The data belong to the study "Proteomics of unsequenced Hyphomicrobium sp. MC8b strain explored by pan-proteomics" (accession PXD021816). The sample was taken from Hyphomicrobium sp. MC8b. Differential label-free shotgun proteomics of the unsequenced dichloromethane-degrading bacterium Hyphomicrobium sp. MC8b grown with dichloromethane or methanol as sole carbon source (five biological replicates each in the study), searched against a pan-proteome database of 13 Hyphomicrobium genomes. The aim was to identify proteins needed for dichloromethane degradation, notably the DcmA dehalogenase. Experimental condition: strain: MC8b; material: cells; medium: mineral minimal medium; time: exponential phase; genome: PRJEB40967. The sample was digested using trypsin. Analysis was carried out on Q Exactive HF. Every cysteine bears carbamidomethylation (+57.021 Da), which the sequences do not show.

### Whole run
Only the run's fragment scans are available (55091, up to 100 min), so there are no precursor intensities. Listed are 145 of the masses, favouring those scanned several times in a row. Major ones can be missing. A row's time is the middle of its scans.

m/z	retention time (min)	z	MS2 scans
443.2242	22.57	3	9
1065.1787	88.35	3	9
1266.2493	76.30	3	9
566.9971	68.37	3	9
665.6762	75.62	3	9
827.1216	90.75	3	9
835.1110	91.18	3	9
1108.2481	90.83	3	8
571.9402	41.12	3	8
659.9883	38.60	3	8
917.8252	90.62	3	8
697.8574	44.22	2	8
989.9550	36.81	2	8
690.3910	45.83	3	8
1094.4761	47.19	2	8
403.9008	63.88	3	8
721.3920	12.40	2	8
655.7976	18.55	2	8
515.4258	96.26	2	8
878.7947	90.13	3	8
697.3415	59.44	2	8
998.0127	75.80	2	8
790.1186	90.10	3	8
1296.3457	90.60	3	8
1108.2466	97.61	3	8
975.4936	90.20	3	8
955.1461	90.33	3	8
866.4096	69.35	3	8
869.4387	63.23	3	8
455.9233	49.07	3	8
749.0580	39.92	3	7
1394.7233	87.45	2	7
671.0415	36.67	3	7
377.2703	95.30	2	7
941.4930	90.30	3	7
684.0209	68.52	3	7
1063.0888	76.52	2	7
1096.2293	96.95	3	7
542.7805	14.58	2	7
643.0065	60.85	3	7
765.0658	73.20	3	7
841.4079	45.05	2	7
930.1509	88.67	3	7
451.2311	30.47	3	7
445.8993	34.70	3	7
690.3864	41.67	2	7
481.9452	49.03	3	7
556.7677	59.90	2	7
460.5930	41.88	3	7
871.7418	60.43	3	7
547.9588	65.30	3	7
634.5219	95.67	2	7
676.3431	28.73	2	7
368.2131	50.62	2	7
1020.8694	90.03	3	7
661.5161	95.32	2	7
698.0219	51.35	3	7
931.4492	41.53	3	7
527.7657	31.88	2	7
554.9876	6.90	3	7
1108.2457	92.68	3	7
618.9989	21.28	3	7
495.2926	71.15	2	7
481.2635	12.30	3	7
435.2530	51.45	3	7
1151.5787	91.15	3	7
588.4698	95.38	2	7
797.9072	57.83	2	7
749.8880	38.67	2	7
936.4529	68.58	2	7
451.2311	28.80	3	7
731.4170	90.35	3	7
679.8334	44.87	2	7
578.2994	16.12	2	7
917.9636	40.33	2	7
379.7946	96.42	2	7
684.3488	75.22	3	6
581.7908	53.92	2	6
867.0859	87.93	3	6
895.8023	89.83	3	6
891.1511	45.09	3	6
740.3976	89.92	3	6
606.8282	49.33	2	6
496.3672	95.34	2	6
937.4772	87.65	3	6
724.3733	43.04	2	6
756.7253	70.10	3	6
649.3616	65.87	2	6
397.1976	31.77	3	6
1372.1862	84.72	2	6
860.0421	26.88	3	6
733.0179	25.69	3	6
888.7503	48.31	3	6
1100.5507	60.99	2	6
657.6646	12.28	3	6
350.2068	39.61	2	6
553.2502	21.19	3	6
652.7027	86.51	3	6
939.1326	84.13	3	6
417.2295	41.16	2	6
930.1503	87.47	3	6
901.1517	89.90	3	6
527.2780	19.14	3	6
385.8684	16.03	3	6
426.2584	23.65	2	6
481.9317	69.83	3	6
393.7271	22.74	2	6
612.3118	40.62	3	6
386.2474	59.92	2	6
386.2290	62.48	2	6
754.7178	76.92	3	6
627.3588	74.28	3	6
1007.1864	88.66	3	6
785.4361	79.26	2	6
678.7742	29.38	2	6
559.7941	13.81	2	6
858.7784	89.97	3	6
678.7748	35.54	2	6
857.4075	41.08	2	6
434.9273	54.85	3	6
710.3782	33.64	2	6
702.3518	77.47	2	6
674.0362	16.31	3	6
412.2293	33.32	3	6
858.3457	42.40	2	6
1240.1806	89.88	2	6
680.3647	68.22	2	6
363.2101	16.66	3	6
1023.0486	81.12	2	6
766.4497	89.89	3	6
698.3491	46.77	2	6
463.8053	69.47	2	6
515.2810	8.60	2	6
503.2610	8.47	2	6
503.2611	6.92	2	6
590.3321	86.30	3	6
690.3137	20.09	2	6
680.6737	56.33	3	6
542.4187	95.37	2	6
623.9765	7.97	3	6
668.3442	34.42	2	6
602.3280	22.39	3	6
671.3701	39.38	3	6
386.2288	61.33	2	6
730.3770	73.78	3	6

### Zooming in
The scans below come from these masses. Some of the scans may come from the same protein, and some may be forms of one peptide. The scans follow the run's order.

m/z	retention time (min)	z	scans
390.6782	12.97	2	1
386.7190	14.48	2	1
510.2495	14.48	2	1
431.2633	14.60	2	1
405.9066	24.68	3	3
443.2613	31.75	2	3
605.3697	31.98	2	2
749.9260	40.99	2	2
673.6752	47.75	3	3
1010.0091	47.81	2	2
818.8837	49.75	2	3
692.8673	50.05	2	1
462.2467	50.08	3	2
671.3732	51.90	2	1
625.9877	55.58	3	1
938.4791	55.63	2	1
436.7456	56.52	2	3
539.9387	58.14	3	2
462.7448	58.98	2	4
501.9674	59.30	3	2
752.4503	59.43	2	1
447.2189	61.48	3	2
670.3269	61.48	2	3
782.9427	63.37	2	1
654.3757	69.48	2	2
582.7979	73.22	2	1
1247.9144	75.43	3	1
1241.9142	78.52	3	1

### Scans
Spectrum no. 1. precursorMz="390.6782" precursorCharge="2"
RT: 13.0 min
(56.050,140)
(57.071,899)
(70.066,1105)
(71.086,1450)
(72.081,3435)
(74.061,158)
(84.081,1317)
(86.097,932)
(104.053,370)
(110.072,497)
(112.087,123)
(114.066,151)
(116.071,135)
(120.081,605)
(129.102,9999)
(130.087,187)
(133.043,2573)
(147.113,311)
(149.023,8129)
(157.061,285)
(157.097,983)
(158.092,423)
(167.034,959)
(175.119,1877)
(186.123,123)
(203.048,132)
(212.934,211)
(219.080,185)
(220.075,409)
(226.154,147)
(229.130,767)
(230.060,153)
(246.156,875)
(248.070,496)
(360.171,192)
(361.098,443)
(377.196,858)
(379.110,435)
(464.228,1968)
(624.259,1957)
Top candidate: GVCSMAR
Match probability: 99%
Could also be: none found
From: Peptidyl-prolyl cis-trans isomerase (HYPDE_33783, N0B4I2, Hyphomicrobium denitrificans)
Ions assigned: {"72.081": "imm. V", "104.053": "imm. M", "112.087": "imm. R-NH3", "129.102": "a2", "133.043": "imm. C(cam)", "157.097": "b2", "158.092": "y1-NH3", "175.119": "y1", "219.080": "internal SM", "220.075": "internal CS-CO", "229.130": "y2-NH3", "230.060": "internal CS-H2O", "246.156": "y2", "248.070": "internal CS", "360.171": "y3-NH3", "361.098": "internal CSM-H2O", "377.196": "y3", "379.110": "internal CSM", "464.228": "y4", "624.259": "y5"}

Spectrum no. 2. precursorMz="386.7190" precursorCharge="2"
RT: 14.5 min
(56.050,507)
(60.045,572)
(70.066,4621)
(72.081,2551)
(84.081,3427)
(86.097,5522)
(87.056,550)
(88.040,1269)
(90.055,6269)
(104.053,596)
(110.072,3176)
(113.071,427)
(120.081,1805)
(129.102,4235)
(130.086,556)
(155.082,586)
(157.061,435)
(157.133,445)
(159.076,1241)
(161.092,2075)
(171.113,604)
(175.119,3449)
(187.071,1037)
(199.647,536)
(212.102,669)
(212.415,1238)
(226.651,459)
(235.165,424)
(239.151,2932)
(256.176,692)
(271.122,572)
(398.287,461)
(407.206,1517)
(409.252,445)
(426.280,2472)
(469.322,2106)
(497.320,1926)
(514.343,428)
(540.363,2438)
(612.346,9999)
Top candidate: VRVAADAA
Match probability: 85%
Could also be: none found
From: Peptidyl-prolyl cis-trans isomerase (HYPDE_33783, N0B4I2, Hyphomicrobium denitrificans)
Ions assigned: {"72.081": "imm. V", "88.040": "imm. D", "90.055": "y1", "161.092": "y2", "239.151": "b2-NH3", "256.176": "b2", "398.287": "a4", "409.252": "b4-NH3", "426.280": "b4", "469.322": "a5", "497.320": "b5", "612.346": "b6"}

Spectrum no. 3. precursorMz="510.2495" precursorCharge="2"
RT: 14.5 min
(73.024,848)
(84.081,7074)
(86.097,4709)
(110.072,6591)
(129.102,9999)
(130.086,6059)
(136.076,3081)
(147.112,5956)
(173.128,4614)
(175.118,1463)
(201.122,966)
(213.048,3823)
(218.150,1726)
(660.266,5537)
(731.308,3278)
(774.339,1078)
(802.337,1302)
Top candidate: RDWSDAAAK
Match probability: 99%
Could also be: none found
From: Protein-export membrane protein SecF (secF, A0A1I7NEQ1, Hyphomicrobium facile)
Ions assigned: {"84.081": "imm. K-NH3", "129.102": "y1-H2O", "130.086": "y1-NH3", "147.112": "y1", "201.122": "y2-NH3", "218.150": "y2", "660.266": "b5", "731.308": "b6", "802.337": "b7"}

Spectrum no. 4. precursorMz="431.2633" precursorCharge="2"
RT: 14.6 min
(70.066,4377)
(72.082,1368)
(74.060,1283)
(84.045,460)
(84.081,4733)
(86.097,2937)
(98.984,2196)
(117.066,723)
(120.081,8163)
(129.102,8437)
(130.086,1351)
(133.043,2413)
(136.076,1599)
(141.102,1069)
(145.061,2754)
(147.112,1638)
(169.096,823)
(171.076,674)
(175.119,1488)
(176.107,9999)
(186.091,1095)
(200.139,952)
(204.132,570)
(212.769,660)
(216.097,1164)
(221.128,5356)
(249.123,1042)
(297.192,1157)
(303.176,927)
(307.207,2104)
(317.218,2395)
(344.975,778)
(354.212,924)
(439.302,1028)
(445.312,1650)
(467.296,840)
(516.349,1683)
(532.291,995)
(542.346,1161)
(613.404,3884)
Top candidate: FTPAKGLK
Match probability: 99%
Could also be: none found
From: Bacterial nucleoid protein Hbs (SAMN04488557_2084, A0A1I7NGC2, Hyphomicrobium facile)
Ions assigned: {"70.066": "imm. P", "74.060": "imm. T", "84.081": "imm. K-NH3", "86.097": "imm. L/I", "120.081": "imm. F", "129.102": "y1-H2O", "130.086": "y1-NH3", "141.102": "internal PA-CO", "147.112": "y1", "169.096": "internal PA", "200.139": "internal AK", "221.128": "a2", "249.123": "b2", "297.192": "internal PAK", "307.207": "y6²⁺", "317.218": "y3", "354.212": "internal PAKG", "445.312": "y4", "467.296": "internal PAKGL", "516.349": "y5", "613.404": "y6"}

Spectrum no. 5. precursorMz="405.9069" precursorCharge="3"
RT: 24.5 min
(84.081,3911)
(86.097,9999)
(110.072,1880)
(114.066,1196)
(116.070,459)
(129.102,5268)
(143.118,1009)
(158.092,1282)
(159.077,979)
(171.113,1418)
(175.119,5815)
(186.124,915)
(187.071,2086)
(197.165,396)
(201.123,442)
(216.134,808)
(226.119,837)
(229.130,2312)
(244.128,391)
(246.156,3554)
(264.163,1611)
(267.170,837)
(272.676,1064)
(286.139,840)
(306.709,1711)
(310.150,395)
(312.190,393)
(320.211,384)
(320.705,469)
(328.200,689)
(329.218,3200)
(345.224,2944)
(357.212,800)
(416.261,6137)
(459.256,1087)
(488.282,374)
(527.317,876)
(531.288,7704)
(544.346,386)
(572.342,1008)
Top candidate: SKKDLIDAVAR
Match probability: 98%
Could also be: none found
From: Bacterial nucleoid protein Hbs (SAMN04488557_2084, A0A1I7NGC2, Hyphomicrobium facile)
Ions assigned: {"84.081": "imm. K-NH3", "86.097": "imm. L/I", "143.118": "internal AV-CO", "158.092": "y1-NH3", "159.077": "internal DA-CO", "171.113": "internal AV", "175.119": "y1", "187.071": "internal DA", "216.134": "b2", "229.130": "y2-NH3", "244.128": "internal KD", "246.156": "y2", "286.139": "internal DAV", "328.200": "y3-NH3", "345.224": "y3", "357.212": "internal KDL", "416.261": "y4", "459.256": "b4", "531.288": "y5", "544.346": "a5", "572.342": "b5"}

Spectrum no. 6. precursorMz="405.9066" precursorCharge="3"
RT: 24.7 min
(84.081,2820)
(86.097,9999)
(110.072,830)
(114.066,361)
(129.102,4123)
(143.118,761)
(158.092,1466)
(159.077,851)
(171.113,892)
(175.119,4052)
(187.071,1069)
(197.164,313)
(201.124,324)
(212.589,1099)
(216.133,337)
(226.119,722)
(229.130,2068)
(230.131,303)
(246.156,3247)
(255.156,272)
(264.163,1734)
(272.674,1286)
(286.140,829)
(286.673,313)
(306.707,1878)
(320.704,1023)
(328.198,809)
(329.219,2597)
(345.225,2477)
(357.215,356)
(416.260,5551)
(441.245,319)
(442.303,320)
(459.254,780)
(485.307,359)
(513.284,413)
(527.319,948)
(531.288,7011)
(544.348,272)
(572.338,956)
Same precursor as scan 5 and at about the same time. The peaks in common include scan 5's b2, b4, b5, y1, y2, y3, y4 and y5.
Top candidate: SKKDLIDAVAR
Match probability: 98%
Could also be: none found
From: Bacterial nucleoid protein Hbs (SAMN04488557_2084, A0A1I7NGC2, Hyphomicrobium facile)
Ions assigned: {"84.081": "imm. K-NH3", "86.097": "imm. L/I", "143.118": "internal AV-CO", "158.092": "y1-NH3", "159.077": "internal DA-CO", "171.113": "internal AV", "175.119": "y1", "187.071": "internal DA", "216.133": "b2", "229.130": "y2-NH3", "230.131": "b4²⁺", "246.156": "y2", "286.140": "internal DAV", "286.673": "b5²⁺", "328.198": "y3-NH3", "345.225": "y3", "357.215": "internal KDL", "416.260": "y4", "441.245": "b4-H2O", "459.254": "b4", "485.307": "internal KKDL", "531.288": "y5", "572.338": "b5"}

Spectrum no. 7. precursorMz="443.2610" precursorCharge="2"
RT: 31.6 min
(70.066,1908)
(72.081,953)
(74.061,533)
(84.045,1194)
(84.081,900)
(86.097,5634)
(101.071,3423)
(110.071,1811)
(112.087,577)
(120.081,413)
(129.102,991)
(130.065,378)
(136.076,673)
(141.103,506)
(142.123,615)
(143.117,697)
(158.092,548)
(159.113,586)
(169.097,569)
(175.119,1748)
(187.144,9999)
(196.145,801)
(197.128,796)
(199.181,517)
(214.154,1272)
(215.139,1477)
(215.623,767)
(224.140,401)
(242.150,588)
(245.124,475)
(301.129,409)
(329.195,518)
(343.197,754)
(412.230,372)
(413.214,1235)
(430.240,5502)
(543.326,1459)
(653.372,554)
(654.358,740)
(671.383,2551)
Top candidate: TIQIPASR
Match probability: 99%
Could also be: none found
From: Bacterial nucleoid protein Hbs (SAMN04488557_2084, A0A1I7NGC2, Hyphomicrobium facile)
Ions assigned: {"70.066": "imm. P", "74.061": "a1", "84.045": "imm. Q-NH3", "86.097": "imm. L/I", "101.071": "imm. Q", "112.087": "imm. R-NH3", "141.103": "internal PA-CO", "158.092": "y1-NH3", "169.097": "internal PA", "175.119": "y1", "187.144": "a2", "197.128": "b2-H2O", "214.154": "internal IQ-CO", "215.139": "b2", "215.623": "y4²⁺", "242.150": "internal IQ", "245.124": "y2-NH3", "343.197": "b3", "412.230": "y4-H2O", "413.214": "y4-NH3", "430.240": "y4", "543.326": "y5", "653.372": "y6-H2O", "654.358": "y6-NH3", "671.383": "y6"}

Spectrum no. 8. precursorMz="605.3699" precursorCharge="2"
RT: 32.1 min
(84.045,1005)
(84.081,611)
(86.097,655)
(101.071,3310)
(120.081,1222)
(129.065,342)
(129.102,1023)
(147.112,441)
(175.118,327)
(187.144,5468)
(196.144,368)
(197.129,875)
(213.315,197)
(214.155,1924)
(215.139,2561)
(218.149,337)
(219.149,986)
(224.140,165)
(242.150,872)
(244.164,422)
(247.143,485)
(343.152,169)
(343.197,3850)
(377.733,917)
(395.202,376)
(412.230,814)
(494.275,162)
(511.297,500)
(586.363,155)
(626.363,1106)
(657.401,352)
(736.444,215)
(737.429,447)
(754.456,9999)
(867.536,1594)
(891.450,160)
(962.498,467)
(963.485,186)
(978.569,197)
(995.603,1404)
Against scan 7, this peptide measures about 324.22 Da heavier. Recurring here: scan 7's b2 and b3. Shifted by that mass, divided by the ion's charge: that scan's y4 to 754.456 (y7 here), y4²⁺ to 377.733 (y7²⁺ here), y5 to 867.536 (y8 here), y6 to 995.603 (y9 here).
Top candidate: TIQIPASRVPK
Match probability: 99%
Could also be: none found
From: Bacterial nucleoid protein Hbs (SAMN04488557_2084, A0A1I7NGC2, Hyphomicrobium facile)
Ions assigned: {"84.045": "imm. Q-NH3", "84.081": "imm. K-NH3", "86.097": "imm. L/I", "101.071": "imm. Q", "129.102": "y1-H2O", "147.112": "y1", "187.144": "a2", "197.129": "b2-H2O", "214.155": "internal IQ-CO", "215.139": "b2", "242.150": "internal IQ", "244.164": "y2", "343.197": "b3", "377.733": "y7²⁺", "412.230": "internal PASR", "511.297": "internal PASRV", "586.363": "y5", "657.401": "y6", "736.444": "y7-H2O", "737.429": "y7-NH3", "754.456": "y7", "867.536": "y8", "978.569": "y9-NH3", "995.603": "y9"}

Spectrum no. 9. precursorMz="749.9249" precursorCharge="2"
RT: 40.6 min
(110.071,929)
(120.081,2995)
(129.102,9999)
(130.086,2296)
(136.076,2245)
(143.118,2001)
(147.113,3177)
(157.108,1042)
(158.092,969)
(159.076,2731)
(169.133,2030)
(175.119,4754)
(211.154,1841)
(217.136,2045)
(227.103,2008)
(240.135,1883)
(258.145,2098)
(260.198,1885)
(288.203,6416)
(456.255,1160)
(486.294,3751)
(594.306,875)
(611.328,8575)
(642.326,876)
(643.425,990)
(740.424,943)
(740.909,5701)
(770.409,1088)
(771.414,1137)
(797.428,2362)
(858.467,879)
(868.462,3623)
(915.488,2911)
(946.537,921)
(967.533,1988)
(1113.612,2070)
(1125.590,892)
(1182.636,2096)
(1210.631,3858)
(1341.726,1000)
Top candidate: RVEVVGPAVSSELR via the M+1 peak
Match probability: 90%
Could also be: none found
From: Protein-export membrane protein SecF (secF, A0A1I7NEQ1, Hyphomicrobium facile)
Ions assigned: {"157.108": "y1-H2O", "158.092": "y1-NH3", "175.119": "y1", "240.135": "internal AVS-H2O", "258.145": "internal AVS", "288.203": "y2", "740.424": "precursor-H2O²⁺", "740.909": "precursor-NH3²⁺", "858.467": "y8", "915.488": "y9", "1113.612": "y11", "1210.631": "b12", "1341.726": "y13"}

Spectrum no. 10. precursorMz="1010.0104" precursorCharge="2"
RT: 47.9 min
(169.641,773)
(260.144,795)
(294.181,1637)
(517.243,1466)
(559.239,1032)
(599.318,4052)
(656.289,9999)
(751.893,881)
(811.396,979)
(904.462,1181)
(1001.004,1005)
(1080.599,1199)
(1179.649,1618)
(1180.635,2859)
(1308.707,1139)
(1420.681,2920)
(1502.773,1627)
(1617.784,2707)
Top candidate: AAMKDGHEVRIPDFGTFK
Match probability: 90%
Could also be: none found
From: Bacterial nucleoid protein Hbs (SAMN04488557_2084, A0A1I7NGC2, Hyphomicrobium facile)
Ions assigned: {"260.144": "internal MK", "294.181": "y2", "517.243": "b5", "599.318": "y5", "751.893": "y13²⁺", "811.396": "y7", "1001.004": "precursor-H2O²⁺", "1179.649": "y10", "1502.773": "y13"}

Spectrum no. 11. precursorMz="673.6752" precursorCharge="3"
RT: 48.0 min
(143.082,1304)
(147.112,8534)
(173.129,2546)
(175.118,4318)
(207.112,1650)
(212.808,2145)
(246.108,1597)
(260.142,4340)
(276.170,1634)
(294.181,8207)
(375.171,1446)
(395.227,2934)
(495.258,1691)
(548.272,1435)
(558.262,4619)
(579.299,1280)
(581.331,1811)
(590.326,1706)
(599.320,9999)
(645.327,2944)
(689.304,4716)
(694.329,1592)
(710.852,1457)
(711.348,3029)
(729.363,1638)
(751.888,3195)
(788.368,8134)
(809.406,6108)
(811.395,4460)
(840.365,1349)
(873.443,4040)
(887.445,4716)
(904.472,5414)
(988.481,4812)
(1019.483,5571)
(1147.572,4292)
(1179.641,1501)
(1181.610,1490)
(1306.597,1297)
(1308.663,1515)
The same neutral mass as scan 10, at another charge and at about the same time. Recurring here: scan 10's y2, y5, y7, y10 and y13²⁺.
Top candidate: AAMKDGHEVRIPDFGTFK
Match probability: 99%
Could also be: none found
From: Bacterial nucleoid protein Hbs (SAMN04488557_2084, A0A1I7NGC2, Hyphomicrobium facile)
Ions assigned: {"143.082": "b2", "147.112": "y1", "260.142": "internal MK", "276.170": "y2-H2O", "294.181": "y2", "375.171": "internal MKD", "395.227": "y3", "548.272": "b10²⁺", "581.331": "y10-H2O²⁺", "590.326": "y10²⁺", "599.320": "y5", "710.852": "b13²⁺", "751.888": "y13²⁺", "809.406": "y14²⁺", "811.395": "y7", "840.365": "b8", "873.443": "y15²⁺", "1179.641": "y10"}

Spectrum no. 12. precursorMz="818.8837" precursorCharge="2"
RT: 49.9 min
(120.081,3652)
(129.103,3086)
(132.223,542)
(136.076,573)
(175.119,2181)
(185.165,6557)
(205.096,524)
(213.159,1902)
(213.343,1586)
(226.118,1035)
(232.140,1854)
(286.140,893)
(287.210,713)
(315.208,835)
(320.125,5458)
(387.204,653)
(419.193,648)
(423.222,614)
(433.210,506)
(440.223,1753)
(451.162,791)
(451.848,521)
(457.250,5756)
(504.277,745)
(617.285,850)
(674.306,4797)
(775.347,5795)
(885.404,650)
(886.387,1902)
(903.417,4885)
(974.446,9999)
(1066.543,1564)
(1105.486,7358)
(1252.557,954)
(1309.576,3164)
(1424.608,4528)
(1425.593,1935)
Top candidate: VIDGFMAQTGCPQGR
Match probability: 99%
Could also be: none found
From: Peptidyl-prolyl cis-trans isomerase (HYPDE_33783, N0B4I2, Hyphomicrobium denitrificans)
Ions assigned: {"120.081": "imm. F", "175.119": "y1", "185.165": "a2", "205.096": "internal GF", "213.159": "b2", "226.118": "internal PQ", "232.140": "y2", "286.140": "internal IDG", "320.125": "internal DGF", "433.210": "internal IDGF", "440.223": "y4-NH3", "451.162": "internal DGFM", "457.250": "y4", "617.285": "y5", "674.306": "y6", "775.347": "y7", "885.404": "y8-H2O", "886.387": "y8-NH3", "903.417": "y8", "974.446": "y9", "1105.486": "y10", "1252.557": "y11", "1309.576": "y12", "1424.608": "y13"}

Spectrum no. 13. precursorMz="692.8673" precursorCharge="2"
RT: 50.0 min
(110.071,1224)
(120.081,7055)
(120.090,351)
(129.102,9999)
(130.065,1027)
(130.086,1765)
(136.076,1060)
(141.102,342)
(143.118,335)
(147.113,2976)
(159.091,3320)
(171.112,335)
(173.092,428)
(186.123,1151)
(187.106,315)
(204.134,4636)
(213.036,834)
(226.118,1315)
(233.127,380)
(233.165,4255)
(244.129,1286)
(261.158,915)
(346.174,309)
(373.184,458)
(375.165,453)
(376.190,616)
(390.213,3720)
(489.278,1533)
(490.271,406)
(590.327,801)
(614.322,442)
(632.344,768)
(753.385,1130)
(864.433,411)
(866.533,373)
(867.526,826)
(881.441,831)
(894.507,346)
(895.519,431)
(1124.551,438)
Top candidate: FLDKQYTVWGK
Match probability: 99%
Could also be: none found
From: Peptidyl-prolyl cis-trans isomerase (HYPDE_33783, N0B4I2, Hyphomicrobium denitrificans)
Ions assigned: {"120.081": "imm. F", "129.102": "y1-H2O", "130.086": "y1-NH3", "136.076": "imm. Y", "147.113": "y1", "159.091": "imm. W", "186.123": "y2-H2O", "187.106": "y2-NH3", "204.134": "y2", "233.165": "a2", "244.129": "internal DK", "261.158": "b2", "373.184": "y3-NH3", "376.190": "b3", "390.213": "y3", "489.278": "y4", "590.327": "y5", "614.322": "b5-H2O", "632.344": "b5", "753.385": "y6", "864.433": "y7-NH3", "881.441": "y7", "1124.551": "y9"}

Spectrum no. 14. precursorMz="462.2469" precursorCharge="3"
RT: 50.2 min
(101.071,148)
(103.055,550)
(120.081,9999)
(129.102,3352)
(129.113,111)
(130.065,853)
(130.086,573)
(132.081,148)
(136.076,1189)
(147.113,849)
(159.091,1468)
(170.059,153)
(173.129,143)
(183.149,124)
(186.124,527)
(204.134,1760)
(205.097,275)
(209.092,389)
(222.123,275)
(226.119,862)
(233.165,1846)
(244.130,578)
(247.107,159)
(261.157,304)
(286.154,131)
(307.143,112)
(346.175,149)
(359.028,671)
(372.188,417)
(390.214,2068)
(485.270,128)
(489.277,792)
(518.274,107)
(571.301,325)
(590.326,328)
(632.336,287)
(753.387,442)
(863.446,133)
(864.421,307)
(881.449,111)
The same neutral mass as scan 13, in a different charge state and at about the same time. Recurring here: scan 13's b5, y1, y2, y3, y4, y5, y6 and y7.
Top candidate: FLDKQYTVWGK
Match probability: 99%
Could also be: none found
From: Peptidyl-prolyl cis-trans isomerase (HYPDE_33783, N0B4I2, Hyphomicrobium denitrificans)
Ions assigned: {"101.071": "imm. Q", "120.081": "imm. F", "129.102": "y1-H2O", "130.086": "y1-NH3", "136.076": "imm. Y", "147.113": "y1", "159.091": "imm. W", "186.124": "y2-H2O", "204.134": "y2", "233.165": "a2", "244.130": "b4-NH3²⁺", "261.157": "b2", "286.154": "internal VW", "372.188": "internal DKQ", "390.214": "y3", "485.270": "internal LDKQ", "489.277": "y4", "590.326": "y5", "632.336": "b5", "753.387": "y6", "863.446": "y7-H2O", "864.421": "y7-NH3", "881.449": "y7"}

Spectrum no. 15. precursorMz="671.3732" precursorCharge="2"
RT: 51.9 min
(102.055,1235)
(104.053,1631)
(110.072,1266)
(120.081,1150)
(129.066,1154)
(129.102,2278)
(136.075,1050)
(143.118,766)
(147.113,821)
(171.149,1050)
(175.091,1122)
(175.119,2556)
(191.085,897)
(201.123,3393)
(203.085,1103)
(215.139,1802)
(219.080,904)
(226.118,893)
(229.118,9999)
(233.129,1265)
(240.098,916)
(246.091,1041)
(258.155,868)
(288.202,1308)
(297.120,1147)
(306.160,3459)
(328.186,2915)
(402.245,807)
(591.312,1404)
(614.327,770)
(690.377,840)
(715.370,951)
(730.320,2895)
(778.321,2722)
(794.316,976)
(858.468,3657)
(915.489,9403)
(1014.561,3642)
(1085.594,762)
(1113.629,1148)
Top candidate: VEVVGPAVSSELR
Match probability: 99%
Could also be: none found
From: Protein-export membrane protein SecF (secF, A0A1I7NEQ1, Hyphomicrobium facile)
Ions assigned: {"102.055": "imm. E", "175.119": "y1", "201.123": "a2", "226.118": "internal GPA", "229.118": "b2", "288.202": "y2", "328.186": "b3", "591.312": "y5", "690.377": "y6", "858.468": "y8", "915.489": "y9", "1014.561": "y10", "1113.629": "y11"}

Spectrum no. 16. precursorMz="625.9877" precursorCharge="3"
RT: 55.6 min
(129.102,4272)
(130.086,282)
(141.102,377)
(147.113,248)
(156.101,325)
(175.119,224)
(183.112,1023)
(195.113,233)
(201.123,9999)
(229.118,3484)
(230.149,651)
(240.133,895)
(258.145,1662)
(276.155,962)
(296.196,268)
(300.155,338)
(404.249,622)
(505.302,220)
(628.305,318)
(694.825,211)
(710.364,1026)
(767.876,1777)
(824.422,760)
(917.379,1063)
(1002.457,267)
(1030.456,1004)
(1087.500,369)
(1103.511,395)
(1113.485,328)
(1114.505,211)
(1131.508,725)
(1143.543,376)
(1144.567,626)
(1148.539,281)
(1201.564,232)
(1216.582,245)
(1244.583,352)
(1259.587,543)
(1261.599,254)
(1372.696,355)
Top candidate: DLIDAVARDCELTKEK
Match probability: 90%
Could also be: none found
From: Bacterial nucleoid protein Hbs (SAMN04488557_2084, A0A1I7NGC2, Hyphomicrobium facile)
Ions assigned: {"129.102": "y1-H2O", "130.086": "y1-NH3", "147.113": "y1", "201.123": "a2", "229.118": "b2", "230.149": "internal TK", "258.145": "y2-H2O", "276.155": "y2", "300.155": "internal IDA", "404.249": "y3", "505.302": "y4", "710.364": "y12²⁺", "767.876": "y13²⁺", "824.422": "y14²⁺"}

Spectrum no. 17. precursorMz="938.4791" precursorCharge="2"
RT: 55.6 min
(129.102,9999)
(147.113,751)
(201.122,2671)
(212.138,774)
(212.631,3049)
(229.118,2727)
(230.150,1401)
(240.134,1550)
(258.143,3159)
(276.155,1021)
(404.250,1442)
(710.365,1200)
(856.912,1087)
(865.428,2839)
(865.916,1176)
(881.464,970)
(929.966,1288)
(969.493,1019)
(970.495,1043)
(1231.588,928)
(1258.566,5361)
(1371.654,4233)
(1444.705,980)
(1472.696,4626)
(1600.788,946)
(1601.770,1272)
The same neutral mass as scan 16, in a different charge state and at about the same time. The peaks in common include scan 16's b2, y1, y2, y3 and y12²⁺.
Top candidate: DLIDAVARDCELTKEK
Match probability: 99%
Could also be: none found
From: Bacterial nucleoid protein Hbs (SAMN04488557_2084, A0A1I7NGC2, Hyphomicrobium facile)
Ions assigned: {"129.102": "y1-H2O", "147.113": "y1", "201.122": "a2", "212.138": "internal TK-H2O", "229.118": "b2", "230.150": "internal TK", "258.143": "y2-H2O", "276.155": "y2", "404.250": "y3", "710.365": "y12²⁺", "856.912": "b15-NH3²⁺", "865.428": "b15²⁺", "929.966": "precursor-NH3²⁺", "969.493": "b9", "970.495": "b9+i", "1258.566": "b11", "1371.654": "b12", "1444.705": "a13", "1472.696": "b13", "1600.788": "b14"}

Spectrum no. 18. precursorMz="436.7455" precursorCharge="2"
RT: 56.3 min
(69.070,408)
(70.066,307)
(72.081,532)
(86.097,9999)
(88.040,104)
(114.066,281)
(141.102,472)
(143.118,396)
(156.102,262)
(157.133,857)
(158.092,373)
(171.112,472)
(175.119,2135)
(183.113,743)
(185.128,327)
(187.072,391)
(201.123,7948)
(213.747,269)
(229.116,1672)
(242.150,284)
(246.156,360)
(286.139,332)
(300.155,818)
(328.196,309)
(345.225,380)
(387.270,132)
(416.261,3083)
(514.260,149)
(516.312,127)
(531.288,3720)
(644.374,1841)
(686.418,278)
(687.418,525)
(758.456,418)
Compared with scan 6, this peptide measures about 343.22 Da lighter. Shared peaks include that scan's y1, y2, y3, y4 and y5. Moved by the same mass: scan 6's b5 to 229.116 (b2 here).
Top candidate: DLIDAVAR
Match probability: 99%
Could also be: none found
From: Bacterial nucleoid protein Hbs (SAMN04488557_2084, A0A1I7NGC2, Hyphomicrobium facile)
Ions assigned: {"72.081": "imm. V", "86.097": "imm. L/I", "88.040": "a1", "143.118": "internal AV-CO", "158.092": "y1-NH3", "171.112": "internal AV", "175.119": "y1", "187.072": "internal DA", "201.123": "a2", "229.116": "b2", "246.156": "y2", "286.139": "internal DAV", "300.155": "internal IDA", "328.196": "y3-NH3", "345.225": "y3", "416.261": "y4", "514.260": "y5-NH3", "531.288": "y5", "644.374": "y6"}
Likely also present: IAGLEVLR (2+, m/z 435.77): b2 185.128, b3 242.150, y3 387.270, y4 516.312, y6 686.418

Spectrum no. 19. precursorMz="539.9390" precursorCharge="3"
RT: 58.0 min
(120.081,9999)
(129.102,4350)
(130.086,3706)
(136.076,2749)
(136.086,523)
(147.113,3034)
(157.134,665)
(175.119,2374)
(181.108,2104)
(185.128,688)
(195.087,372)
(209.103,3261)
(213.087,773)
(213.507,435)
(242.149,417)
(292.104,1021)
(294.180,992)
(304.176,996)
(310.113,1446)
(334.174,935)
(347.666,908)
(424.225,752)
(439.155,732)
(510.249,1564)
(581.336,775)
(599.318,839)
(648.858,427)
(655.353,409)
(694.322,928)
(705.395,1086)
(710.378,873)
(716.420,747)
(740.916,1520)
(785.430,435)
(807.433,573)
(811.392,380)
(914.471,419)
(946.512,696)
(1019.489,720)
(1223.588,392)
Relative to scan 11, the neutral mass is about 401.21 Da lighter. Shared peaks include that scan's y1, y2, y5 and y7. Moved by the same mass, divided by the ion's charge: scan 11's b8 to 439.155 (b4 here), b10²⁺ to 347.666 (b6²⁺ here), b13²⁺ to 510.249 (b9²⁺ here).
Top candidate: DGHEVRIPDFGTFK
Match probability: 99%
Could also be: none found
From: Bacterial nucleoid protein Hbs (SAMN04488557_2084, A0A1I7NGC2, Hyphomicrobium facile)
Ions assigned: {"120.081": "imm. F", "129.102": "y1-H2O", "130.086": "y1-NH3", "147.113": "y1", "195.087": "internal GH", "213.087": "internal PD", "292.104": "b3-H2O", "294.180": "y2", "310.113": "b3", "347.666": "b6²⁺", "439.155": "b4", "510.249": "b9²⁺", "599.318": "y5", "694.322": "b6", "811.392": "y7", "1019.489": "b9", "1223.588": "b11"}

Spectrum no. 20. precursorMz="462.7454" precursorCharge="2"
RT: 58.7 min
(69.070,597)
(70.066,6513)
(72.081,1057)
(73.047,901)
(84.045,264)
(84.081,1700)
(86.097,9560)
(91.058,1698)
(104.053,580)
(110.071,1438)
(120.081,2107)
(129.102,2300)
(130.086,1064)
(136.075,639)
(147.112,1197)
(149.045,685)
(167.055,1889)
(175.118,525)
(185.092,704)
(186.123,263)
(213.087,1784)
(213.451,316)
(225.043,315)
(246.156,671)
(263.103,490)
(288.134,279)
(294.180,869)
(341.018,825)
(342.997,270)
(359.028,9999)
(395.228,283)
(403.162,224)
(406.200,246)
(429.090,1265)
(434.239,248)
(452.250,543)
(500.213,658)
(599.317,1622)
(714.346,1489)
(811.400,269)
Against scan 19, this peptide measures about 693.32 Da lighter. Shared peaks include that scan's y1, y2, y5 and y7.
Top candidate: IPDFGTFK
Match probability: 99%
Could also be: none found
From: Bacterial nucleoid protein Hbs (SAMN04488557_2084, A0A1I7NGC2, Hyphomicrobium facile)
Ions assigned: {"70.066": "imm. P", "84.081": "imm. K-NH3", "86.097": "imm. L/I", "120.081": "imm. F", "129.102": "y1-H2O", "130.086": "y1-NH3", "147.112": "y1", "185.092": "internal PD-CO", "213.087": "internal PD", "263.103": "internal DF", "294.180": "y2", "395.228": "y3", "406.200": "y7²⁺", "434.239": "y4-H2O", "452.250": "y4", "599.317": "y5", "714.346": "y6", "811.400": "y7"}

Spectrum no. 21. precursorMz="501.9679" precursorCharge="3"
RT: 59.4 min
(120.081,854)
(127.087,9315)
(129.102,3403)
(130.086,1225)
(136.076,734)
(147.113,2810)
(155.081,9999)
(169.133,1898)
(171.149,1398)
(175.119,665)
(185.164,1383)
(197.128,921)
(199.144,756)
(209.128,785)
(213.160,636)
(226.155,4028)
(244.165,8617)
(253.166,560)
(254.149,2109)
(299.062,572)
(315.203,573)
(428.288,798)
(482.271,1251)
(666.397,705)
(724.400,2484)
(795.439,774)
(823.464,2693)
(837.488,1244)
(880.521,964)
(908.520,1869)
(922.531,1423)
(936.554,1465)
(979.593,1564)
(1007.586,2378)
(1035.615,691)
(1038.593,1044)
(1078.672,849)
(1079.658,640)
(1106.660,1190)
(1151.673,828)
Top candidate: GPVVIELRPDLAPK
Match probability: 99%
Could also be: none found
From: Peptidyl-prolyl cis-trans isomerase (HYPDE_33783, N0B4I2, Hyphomicrobium denitrificans)
Ions assigned: {"127.087": "a2", "129.102": "y1-H2O", "130.086": "y1-NH3", "147.113": "y1", "155.081": "b2", "169.133": "internal PV-CO", "171.149": "internal VV-CO", "185.164": "internal VI-CO", "197.128": "internal PV", "199.144": "internal VV", "213.160": "internal VI", "226.155": "a3", "244.165": "y2", "254.149": "b3", "315.203": "y3", "428.288": "y4", "482.271": "internal LRPD", "1038.593": "y9", "1151.673": "y10"}

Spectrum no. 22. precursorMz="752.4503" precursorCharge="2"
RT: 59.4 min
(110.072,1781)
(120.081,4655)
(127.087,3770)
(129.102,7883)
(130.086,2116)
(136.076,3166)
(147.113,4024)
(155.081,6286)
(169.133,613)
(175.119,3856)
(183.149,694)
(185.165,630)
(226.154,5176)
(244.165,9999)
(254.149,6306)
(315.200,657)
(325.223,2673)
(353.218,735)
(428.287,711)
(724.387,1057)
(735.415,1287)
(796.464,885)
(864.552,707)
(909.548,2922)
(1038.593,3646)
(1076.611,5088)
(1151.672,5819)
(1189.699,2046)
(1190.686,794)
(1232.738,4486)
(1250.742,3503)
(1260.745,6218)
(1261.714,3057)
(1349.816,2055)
The same neutral mass as scan 21, at another charge and at about the same time. Shared peaks include scan 21's b2, b3, y1, y2, y3, y4, y9 and y10.
Top candidate: GPVVIELRPDLAPK
Match probability: 99%
Could also be: none found
From: Peptidyl-prolyl cis-trans isomerase (HYPDE_33783, N0B4I2, Hyphomicrobium denitrificans)
Ions assigned: {"127.087": "a2", "129.102": "y1-H2O", "130.086": "y1-NH3", "147.113": "y1", "155.081": "b2", "226.154": "a3", "244.165": "y2", "254.149": "b3", "315.200": "y3", "325.223": "a4", "353.218": "b4", "428.287": "y4", "796.464": "y7", "909.548": "y8", "1038.593": "y9", "1076.611": "b10", "1151.672": "y10", "1189.699": "b11", "1232.738": "y11-H2O", "1250.742": "y11", "1260.745": "b12", "1349.816": "y12"}

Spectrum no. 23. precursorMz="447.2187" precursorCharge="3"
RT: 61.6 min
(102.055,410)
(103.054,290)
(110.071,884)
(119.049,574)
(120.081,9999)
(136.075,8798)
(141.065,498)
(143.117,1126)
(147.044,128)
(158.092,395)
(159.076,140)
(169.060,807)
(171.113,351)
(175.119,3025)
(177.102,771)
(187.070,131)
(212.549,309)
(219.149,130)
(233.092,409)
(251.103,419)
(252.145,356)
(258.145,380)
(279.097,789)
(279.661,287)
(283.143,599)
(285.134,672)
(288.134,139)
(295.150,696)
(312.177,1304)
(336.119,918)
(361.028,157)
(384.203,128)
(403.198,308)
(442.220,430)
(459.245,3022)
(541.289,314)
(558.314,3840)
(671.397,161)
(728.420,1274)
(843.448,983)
Top candidate: EGFYDGIVFHR
Match probability: 99%
Could also be: none found
From: Peptidyl-prolyl cis-trans isomerase (HYPDE_33783, N0B4I2, Hyphomicrobium denitrificans)
Ions assigned: {"102.055": "a1", "110.071": "imm. H", "120.081": "imm. F", "136.075": "imm. Y", "143.117": "internal GI-CO", "158.092": "y1-NH3", "159.076": "a2", "169.060": "b2-H2O", "171.113": "internal GI", "175.119": "y1", "187.070": "b2", "251.103": "internal YD-CO", "279.097": "internal YD", "279.661": "y4²⁺", "285.134": "internal FH", "295.150": "y2-NH3", "312.177": "y2", "336.119": "internal YDG", "384.203": "internal VFH", "442.220": "y3-NH3", "459.245": "y3", "541.289": "y4-NH3", "558.314": "y4", "671.397": "y5", "728.420": "y6", "843.448": "y7"}

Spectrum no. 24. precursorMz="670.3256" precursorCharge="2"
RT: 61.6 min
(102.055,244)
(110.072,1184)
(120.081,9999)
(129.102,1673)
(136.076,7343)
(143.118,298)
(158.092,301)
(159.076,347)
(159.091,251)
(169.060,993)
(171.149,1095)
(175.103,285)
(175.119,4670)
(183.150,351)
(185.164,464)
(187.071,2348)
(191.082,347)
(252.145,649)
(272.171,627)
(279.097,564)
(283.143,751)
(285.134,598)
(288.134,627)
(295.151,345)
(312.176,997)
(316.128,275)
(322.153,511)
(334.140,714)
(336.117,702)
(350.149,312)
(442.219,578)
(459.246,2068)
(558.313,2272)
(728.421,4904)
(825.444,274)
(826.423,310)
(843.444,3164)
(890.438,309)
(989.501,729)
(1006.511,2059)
The same neutral mass as scan 23, at another charge and at about the same time. Shared peaks include that scan's b2, y1, y2, y3, y4, y6 and y7.
Top candidate: EGFYDGIVFHR
Match probability: 99%
Could also be: none found
From: Peptidyl-prolyl cis-trans isomerase (HYPDE_33783, N0B4I2, Hyphomicrobium denitrificans)
Ions assigned: {"102.055": "a1", "110.072": "imm. H", "120.081": "imm. F", "136.076": "imm. Y", "158.092": "y1-NH3", "159.076": "a2", "169.060": "b2-H2O", "175.119": "y1", "187.071": "b2", "279.097": "internal YD", "285.134": "internal FH", "295.151": "y2-NH3", "312.176": "y2", "316.128": "b3-H2O", "334.140": "b3", "336.117": "internal YDG", "442.219": "y3-NH3", "459.246": "y3", "558.313": "y4", "728.421": "y6", "825.444": "y7-H2O", "826.423": "y7-NH3", "843.444": "y7", "1006.511": "y8"}

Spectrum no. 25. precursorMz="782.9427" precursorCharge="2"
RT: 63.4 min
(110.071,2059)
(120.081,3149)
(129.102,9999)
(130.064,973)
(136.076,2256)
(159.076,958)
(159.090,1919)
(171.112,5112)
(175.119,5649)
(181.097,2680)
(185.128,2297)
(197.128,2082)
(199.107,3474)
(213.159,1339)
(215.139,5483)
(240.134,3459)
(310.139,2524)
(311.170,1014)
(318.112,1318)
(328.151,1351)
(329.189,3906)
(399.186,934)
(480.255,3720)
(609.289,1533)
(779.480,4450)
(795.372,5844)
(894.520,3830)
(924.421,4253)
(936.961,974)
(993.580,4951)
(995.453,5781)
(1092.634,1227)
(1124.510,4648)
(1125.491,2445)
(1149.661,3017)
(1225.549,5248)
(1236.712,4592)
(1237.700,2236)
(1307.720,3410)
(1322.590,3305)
Top candidate: EKASGVVDAVLAHIR
Match probability: 98%
Could also be: none found
From: a variant or close relative of Bacterial nucleoid protein Hbs (SAMN04488557_2084, A0A1I7NGC2, Hyphomicrobium facile)
Ions assigned: {"110.071": "imm. H", "175.119": "y1", "240.134": "b2-H2O", "311.170": "b3-H2O", "399.186": "b4-NH3", "779.480": "y7", "894.520": "y8", "993.580": "y9", "1092.634": "y10", "1149.661": "y11", "1236.712": "y12", "1307.720": "y13"}

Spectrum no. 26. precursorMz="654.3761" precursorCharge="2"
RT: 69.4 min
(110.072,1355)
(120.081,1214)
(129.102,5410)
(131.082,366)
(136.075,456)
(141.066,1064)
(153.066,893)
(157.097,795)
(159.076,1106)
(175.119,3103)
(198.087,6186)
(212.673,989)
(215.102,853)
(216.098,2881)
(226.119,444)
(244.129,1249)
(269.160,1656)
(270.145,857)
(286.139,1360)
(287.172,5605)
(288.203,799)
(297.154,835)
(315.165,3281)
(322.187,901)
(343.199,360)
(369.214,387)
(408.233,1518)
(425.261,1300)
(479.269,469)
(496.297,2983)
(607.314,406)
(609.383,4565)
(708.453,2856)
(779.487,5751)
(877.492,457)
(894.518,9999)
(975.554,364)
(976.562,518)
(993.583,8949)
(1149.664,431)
Relative to scan 25, this peptide measures about 257.13 Da lighter. The peaks in common include scan 25's y1, y7, y8, y9 and y11.
Top candidate: ASGVVDAVLAHIR
Match probability: 99%
Could also be: none found
From: a variant or close relative of Bacterial nucleoid protein Hbs (SAMN04488557_2084, A0A1I7NGC2, Hyphomicrobium facile)
Ions assigned: {"110.072": "imm. H", "129.102": "internal GV-CO", "131.082": "a2", "141.066": "b2-H2O", "157.097": "internal GV", "159.076": "b2", "175.119": "y1", "198.087": "b3-H2O", "215.102": "internal VD", "216.098": "b3", "226.119": "internal SGV-H2O", "244.129": "internal SGV", "286.139": "internal VDA", "287.172": "a4", "288.203": "y2", "297.154": "b4-H2O", "315.165": "b4", "322.187": "internal LAH", "343.199": "internal SGVV", "408.233": "y3-NH3", "425.261": "y3", "479.269": "y4-NH3", "496.297": "y4", "609.383": "y5", "708.453": "y6", "779.487": "y7", "877.492": "y8-NH3", "894.518": "y8", "976.562": "y9-NH3", "993.583": "y9", "1149.664": "y11"}

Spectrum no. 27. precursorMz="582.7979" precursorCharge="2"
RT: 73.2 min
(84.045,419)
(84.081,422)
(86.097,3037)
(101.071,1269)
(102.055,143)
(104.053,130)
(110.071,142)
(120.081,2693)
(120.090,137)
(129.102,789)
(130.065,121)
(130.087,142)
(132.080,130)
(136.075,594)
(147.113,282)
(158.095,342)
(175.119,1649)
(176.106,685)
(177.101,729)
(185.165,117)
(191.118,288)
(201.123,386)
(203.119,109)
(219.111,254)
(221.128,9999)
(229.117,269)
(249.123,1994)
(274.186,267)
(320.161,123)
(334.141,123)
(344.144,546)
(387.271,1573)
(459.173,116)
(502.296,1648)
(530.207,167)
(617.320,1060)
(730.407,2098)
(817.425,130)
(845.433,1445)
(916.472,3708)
Top candidate: no peptide assigned

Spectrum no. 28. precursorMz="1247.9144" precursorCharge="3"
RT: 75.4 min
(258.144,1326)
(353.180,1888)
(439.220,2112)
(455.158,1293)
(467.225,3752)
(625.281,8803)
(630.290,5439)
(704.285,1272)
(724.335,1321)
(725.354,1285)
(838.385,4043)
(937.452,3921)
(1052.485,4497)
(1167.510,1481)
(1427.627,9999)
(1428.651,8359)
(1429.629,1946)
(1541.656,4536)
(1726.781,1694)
Top candidate: NLQNYTQM[Oxidation]GGSLEVFSLDGKNPYDDVNVGEYEK via the M+2 peak
Match probability: 80%
Could also be: none found
Ions assigned: {"258.144": "y2-H2O", "439.220": "y3", "625.281": "y5", "704.285": "internal PYDDVN", "724.335": "y6", "838.385": "y7", "937.452": "y8", "1052.485": "y9", "1167.510": "y10", "1427.627": "y12", "1541.656": "y13", "1726.781": "y15"}

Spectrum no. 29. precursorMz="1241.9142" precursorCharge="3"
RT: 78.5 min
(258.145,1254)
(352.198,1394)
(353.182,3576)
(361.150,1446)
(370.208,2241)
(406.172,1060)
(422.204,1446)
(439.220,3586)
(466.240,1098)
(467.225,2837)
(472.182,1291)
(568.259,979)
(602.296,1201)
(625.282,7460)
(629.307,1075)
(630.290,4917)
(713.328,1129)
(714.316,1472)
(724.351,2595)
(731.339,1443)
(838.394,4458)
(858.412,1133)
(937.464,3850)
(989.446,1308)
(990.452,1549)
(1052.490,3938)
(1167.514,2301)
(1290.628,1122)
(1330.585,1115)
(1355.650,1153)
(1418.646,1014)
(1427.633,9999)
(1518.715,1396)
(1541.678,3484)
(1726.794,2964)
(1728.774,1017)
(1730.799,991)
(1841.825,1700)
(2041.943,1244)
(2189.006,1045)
Top candidate: NLQNYTQMGGSLEVFSLDGKNPYDDVNVGEYEK
Match probability: 90%
Could also be: none found
Ions assigned: {"258.145": "y2-H2O", "370.208": "internal VNVG", "406.172": "internal QNY", "439.220": "y3", "568.259": "y4", "625.282": "y5", "714.316": "y12²⁺", "724.351": "y6", "838.394": "y7", "937.464": "y8", "1052.490": "y9", "1167.514": "y10", "1330.585": "y11", "1418.646": "b13-H2O", "1427.633": "y12", "1541.678": "y13", "1726.794": "y15", "1841.825": "y16", "2041.943": "y18", "2189.006": "y19"}

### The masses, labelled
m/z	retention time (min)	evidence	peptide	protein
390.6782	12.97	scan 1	GVCSMAR	Peptidyl-prolyl cis-trans isomerase (N0B4I2)
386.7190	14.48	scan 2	VRVAADAA	Peptidyl-prolyl cis-trans isomerase (N0B4I2)
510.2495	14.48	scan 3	RDWSDAAAK	secF
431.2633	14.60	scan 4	FTPAKGLK	Bacterial nucleoid protein Hbs (A0A1I7NGC2)
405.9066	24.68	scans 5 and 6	SKKDLIDAVAR	Bacterial nucleoid protein Hbs (A0A1I7NGC2)
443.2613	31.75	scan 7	TIQIPASR	Bacterial nucleoid protein Hbs (A0A1I7NGC2)
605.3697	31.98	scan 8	TIQIPASRVPK	Bacterial nucleoid protein Hbs (A0A1I7NGC2)
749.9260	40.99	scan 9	RVEVVGPAVSSELR via the M+1 peak	secF
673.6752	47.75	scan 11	AAMKDGHEVRIPDFGTFK	Bacterial nucleoid protein Hbs (A0A1I7NGC2)
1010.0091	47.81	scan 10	AAMKDGHEVRIPDFGTFK	Bacterial nucleoid protein Hbs (A0A1I7NGC2)
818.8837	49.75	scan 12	VIDGFMAQTGCPQGR	Peptidyl-prolyl cis-trans isomerase (N0B4I2)
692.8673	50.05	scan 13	FLDKQYTVWGK	Peptidyl-prolyl cis-trans isomerase (N0B4I2)
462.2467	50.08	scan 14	FLDKQYTVWGK	Peptidyl-prolyl cis-trans isomerase (N0B4I2)
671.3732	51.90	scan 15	VEVVGPAVSSELR	secF
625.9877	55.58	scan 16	DLIDAVARDCELTKEK	Bacterial nucleoid protein Hbs (A0A1I7NGC2)
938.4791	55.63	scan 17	DLIDAVARDCELTKEK	Bacterial nucleoid protein Hbs (A0A1I7NGC2)
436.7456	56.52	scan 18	DLIDAVAR	Bacterial nucleoid protein Hbs (A0A1I7NGC2)
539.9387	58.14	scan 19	DGHEVRIPDFGTFK	Bacterial nucleoid protein Hbs (A0A1I7NGC2)
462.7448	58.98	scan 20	IPDFGTFK	Bacterial nucleoid protein Hbs (A0A1I7NGC2)
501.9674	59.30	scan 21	GPVVIELRPDLAPK	Peptidyl-prolyl cis-trans isomerase (N0B4I2)
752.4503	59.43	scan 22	GPVVIELRPDLAPK	Peptidyl-prolyl cis-trans isomerase (N0B4I2)
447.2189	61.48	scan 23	EGFYDGIVFHR	Peptidyl-prolyl cis-trans isomerase (N0B4I2)
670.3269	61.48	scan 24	EGFYDGIVFHR	Peptidyl-prolyl cis-trans isomerase (N0B4I2)
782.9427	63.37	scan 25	EKASGVVDAVLAHIR	a variant or close relative of Bacterial nucleoid protein Hbs (A0A1I7NGC2)
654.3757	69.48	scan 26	ASGVVDAVLAHIR	a variant or close relative of Bacterial nucleoid protein Hbs (A0A1I7NGC2)
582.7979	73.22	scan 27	unlabelled	-
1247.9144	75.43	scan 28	NLQNYTQM[Oxidation]GGSLEVFSLDGKNPYDDVNVGEYEK via the M+2 peak (uncertain)	-
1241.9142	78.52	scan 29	NLQNYTQMGGSLEVFSLDGKNPYDDVNVGEYEK	-

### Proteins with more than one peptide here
- Scans 1, 2, 12, 13, 14, 21, 22, 23 and 24: 6 peptides of Peptidyl-prolyl cis-trans isomerase (HYPDE_33783, N0B4I2, Hyphomicrobium denitrificans). These scans cover residues 18-31, 42-67, 89-95, 115-125 and 151-158 of its 158 residues.
- Scans 3, 9 and 15: 3 peptides of Protein-export membrane protein SecF (secF, A0A1I7NEQ1, Hyphomicrobium facile). These scans cover residues 130-143 and 303-311 of its 323 residues.
- Scans 4, 5, 6, 7, 8, 10, 11, 16, 17, 18, 19, 20, 25 and 26: 11 peptides of Bacterial nucleoid protein Hbs (SAMN04488557_2084, A0A1I7NGC2, Hyphomicrobium facile) or of its close relatives.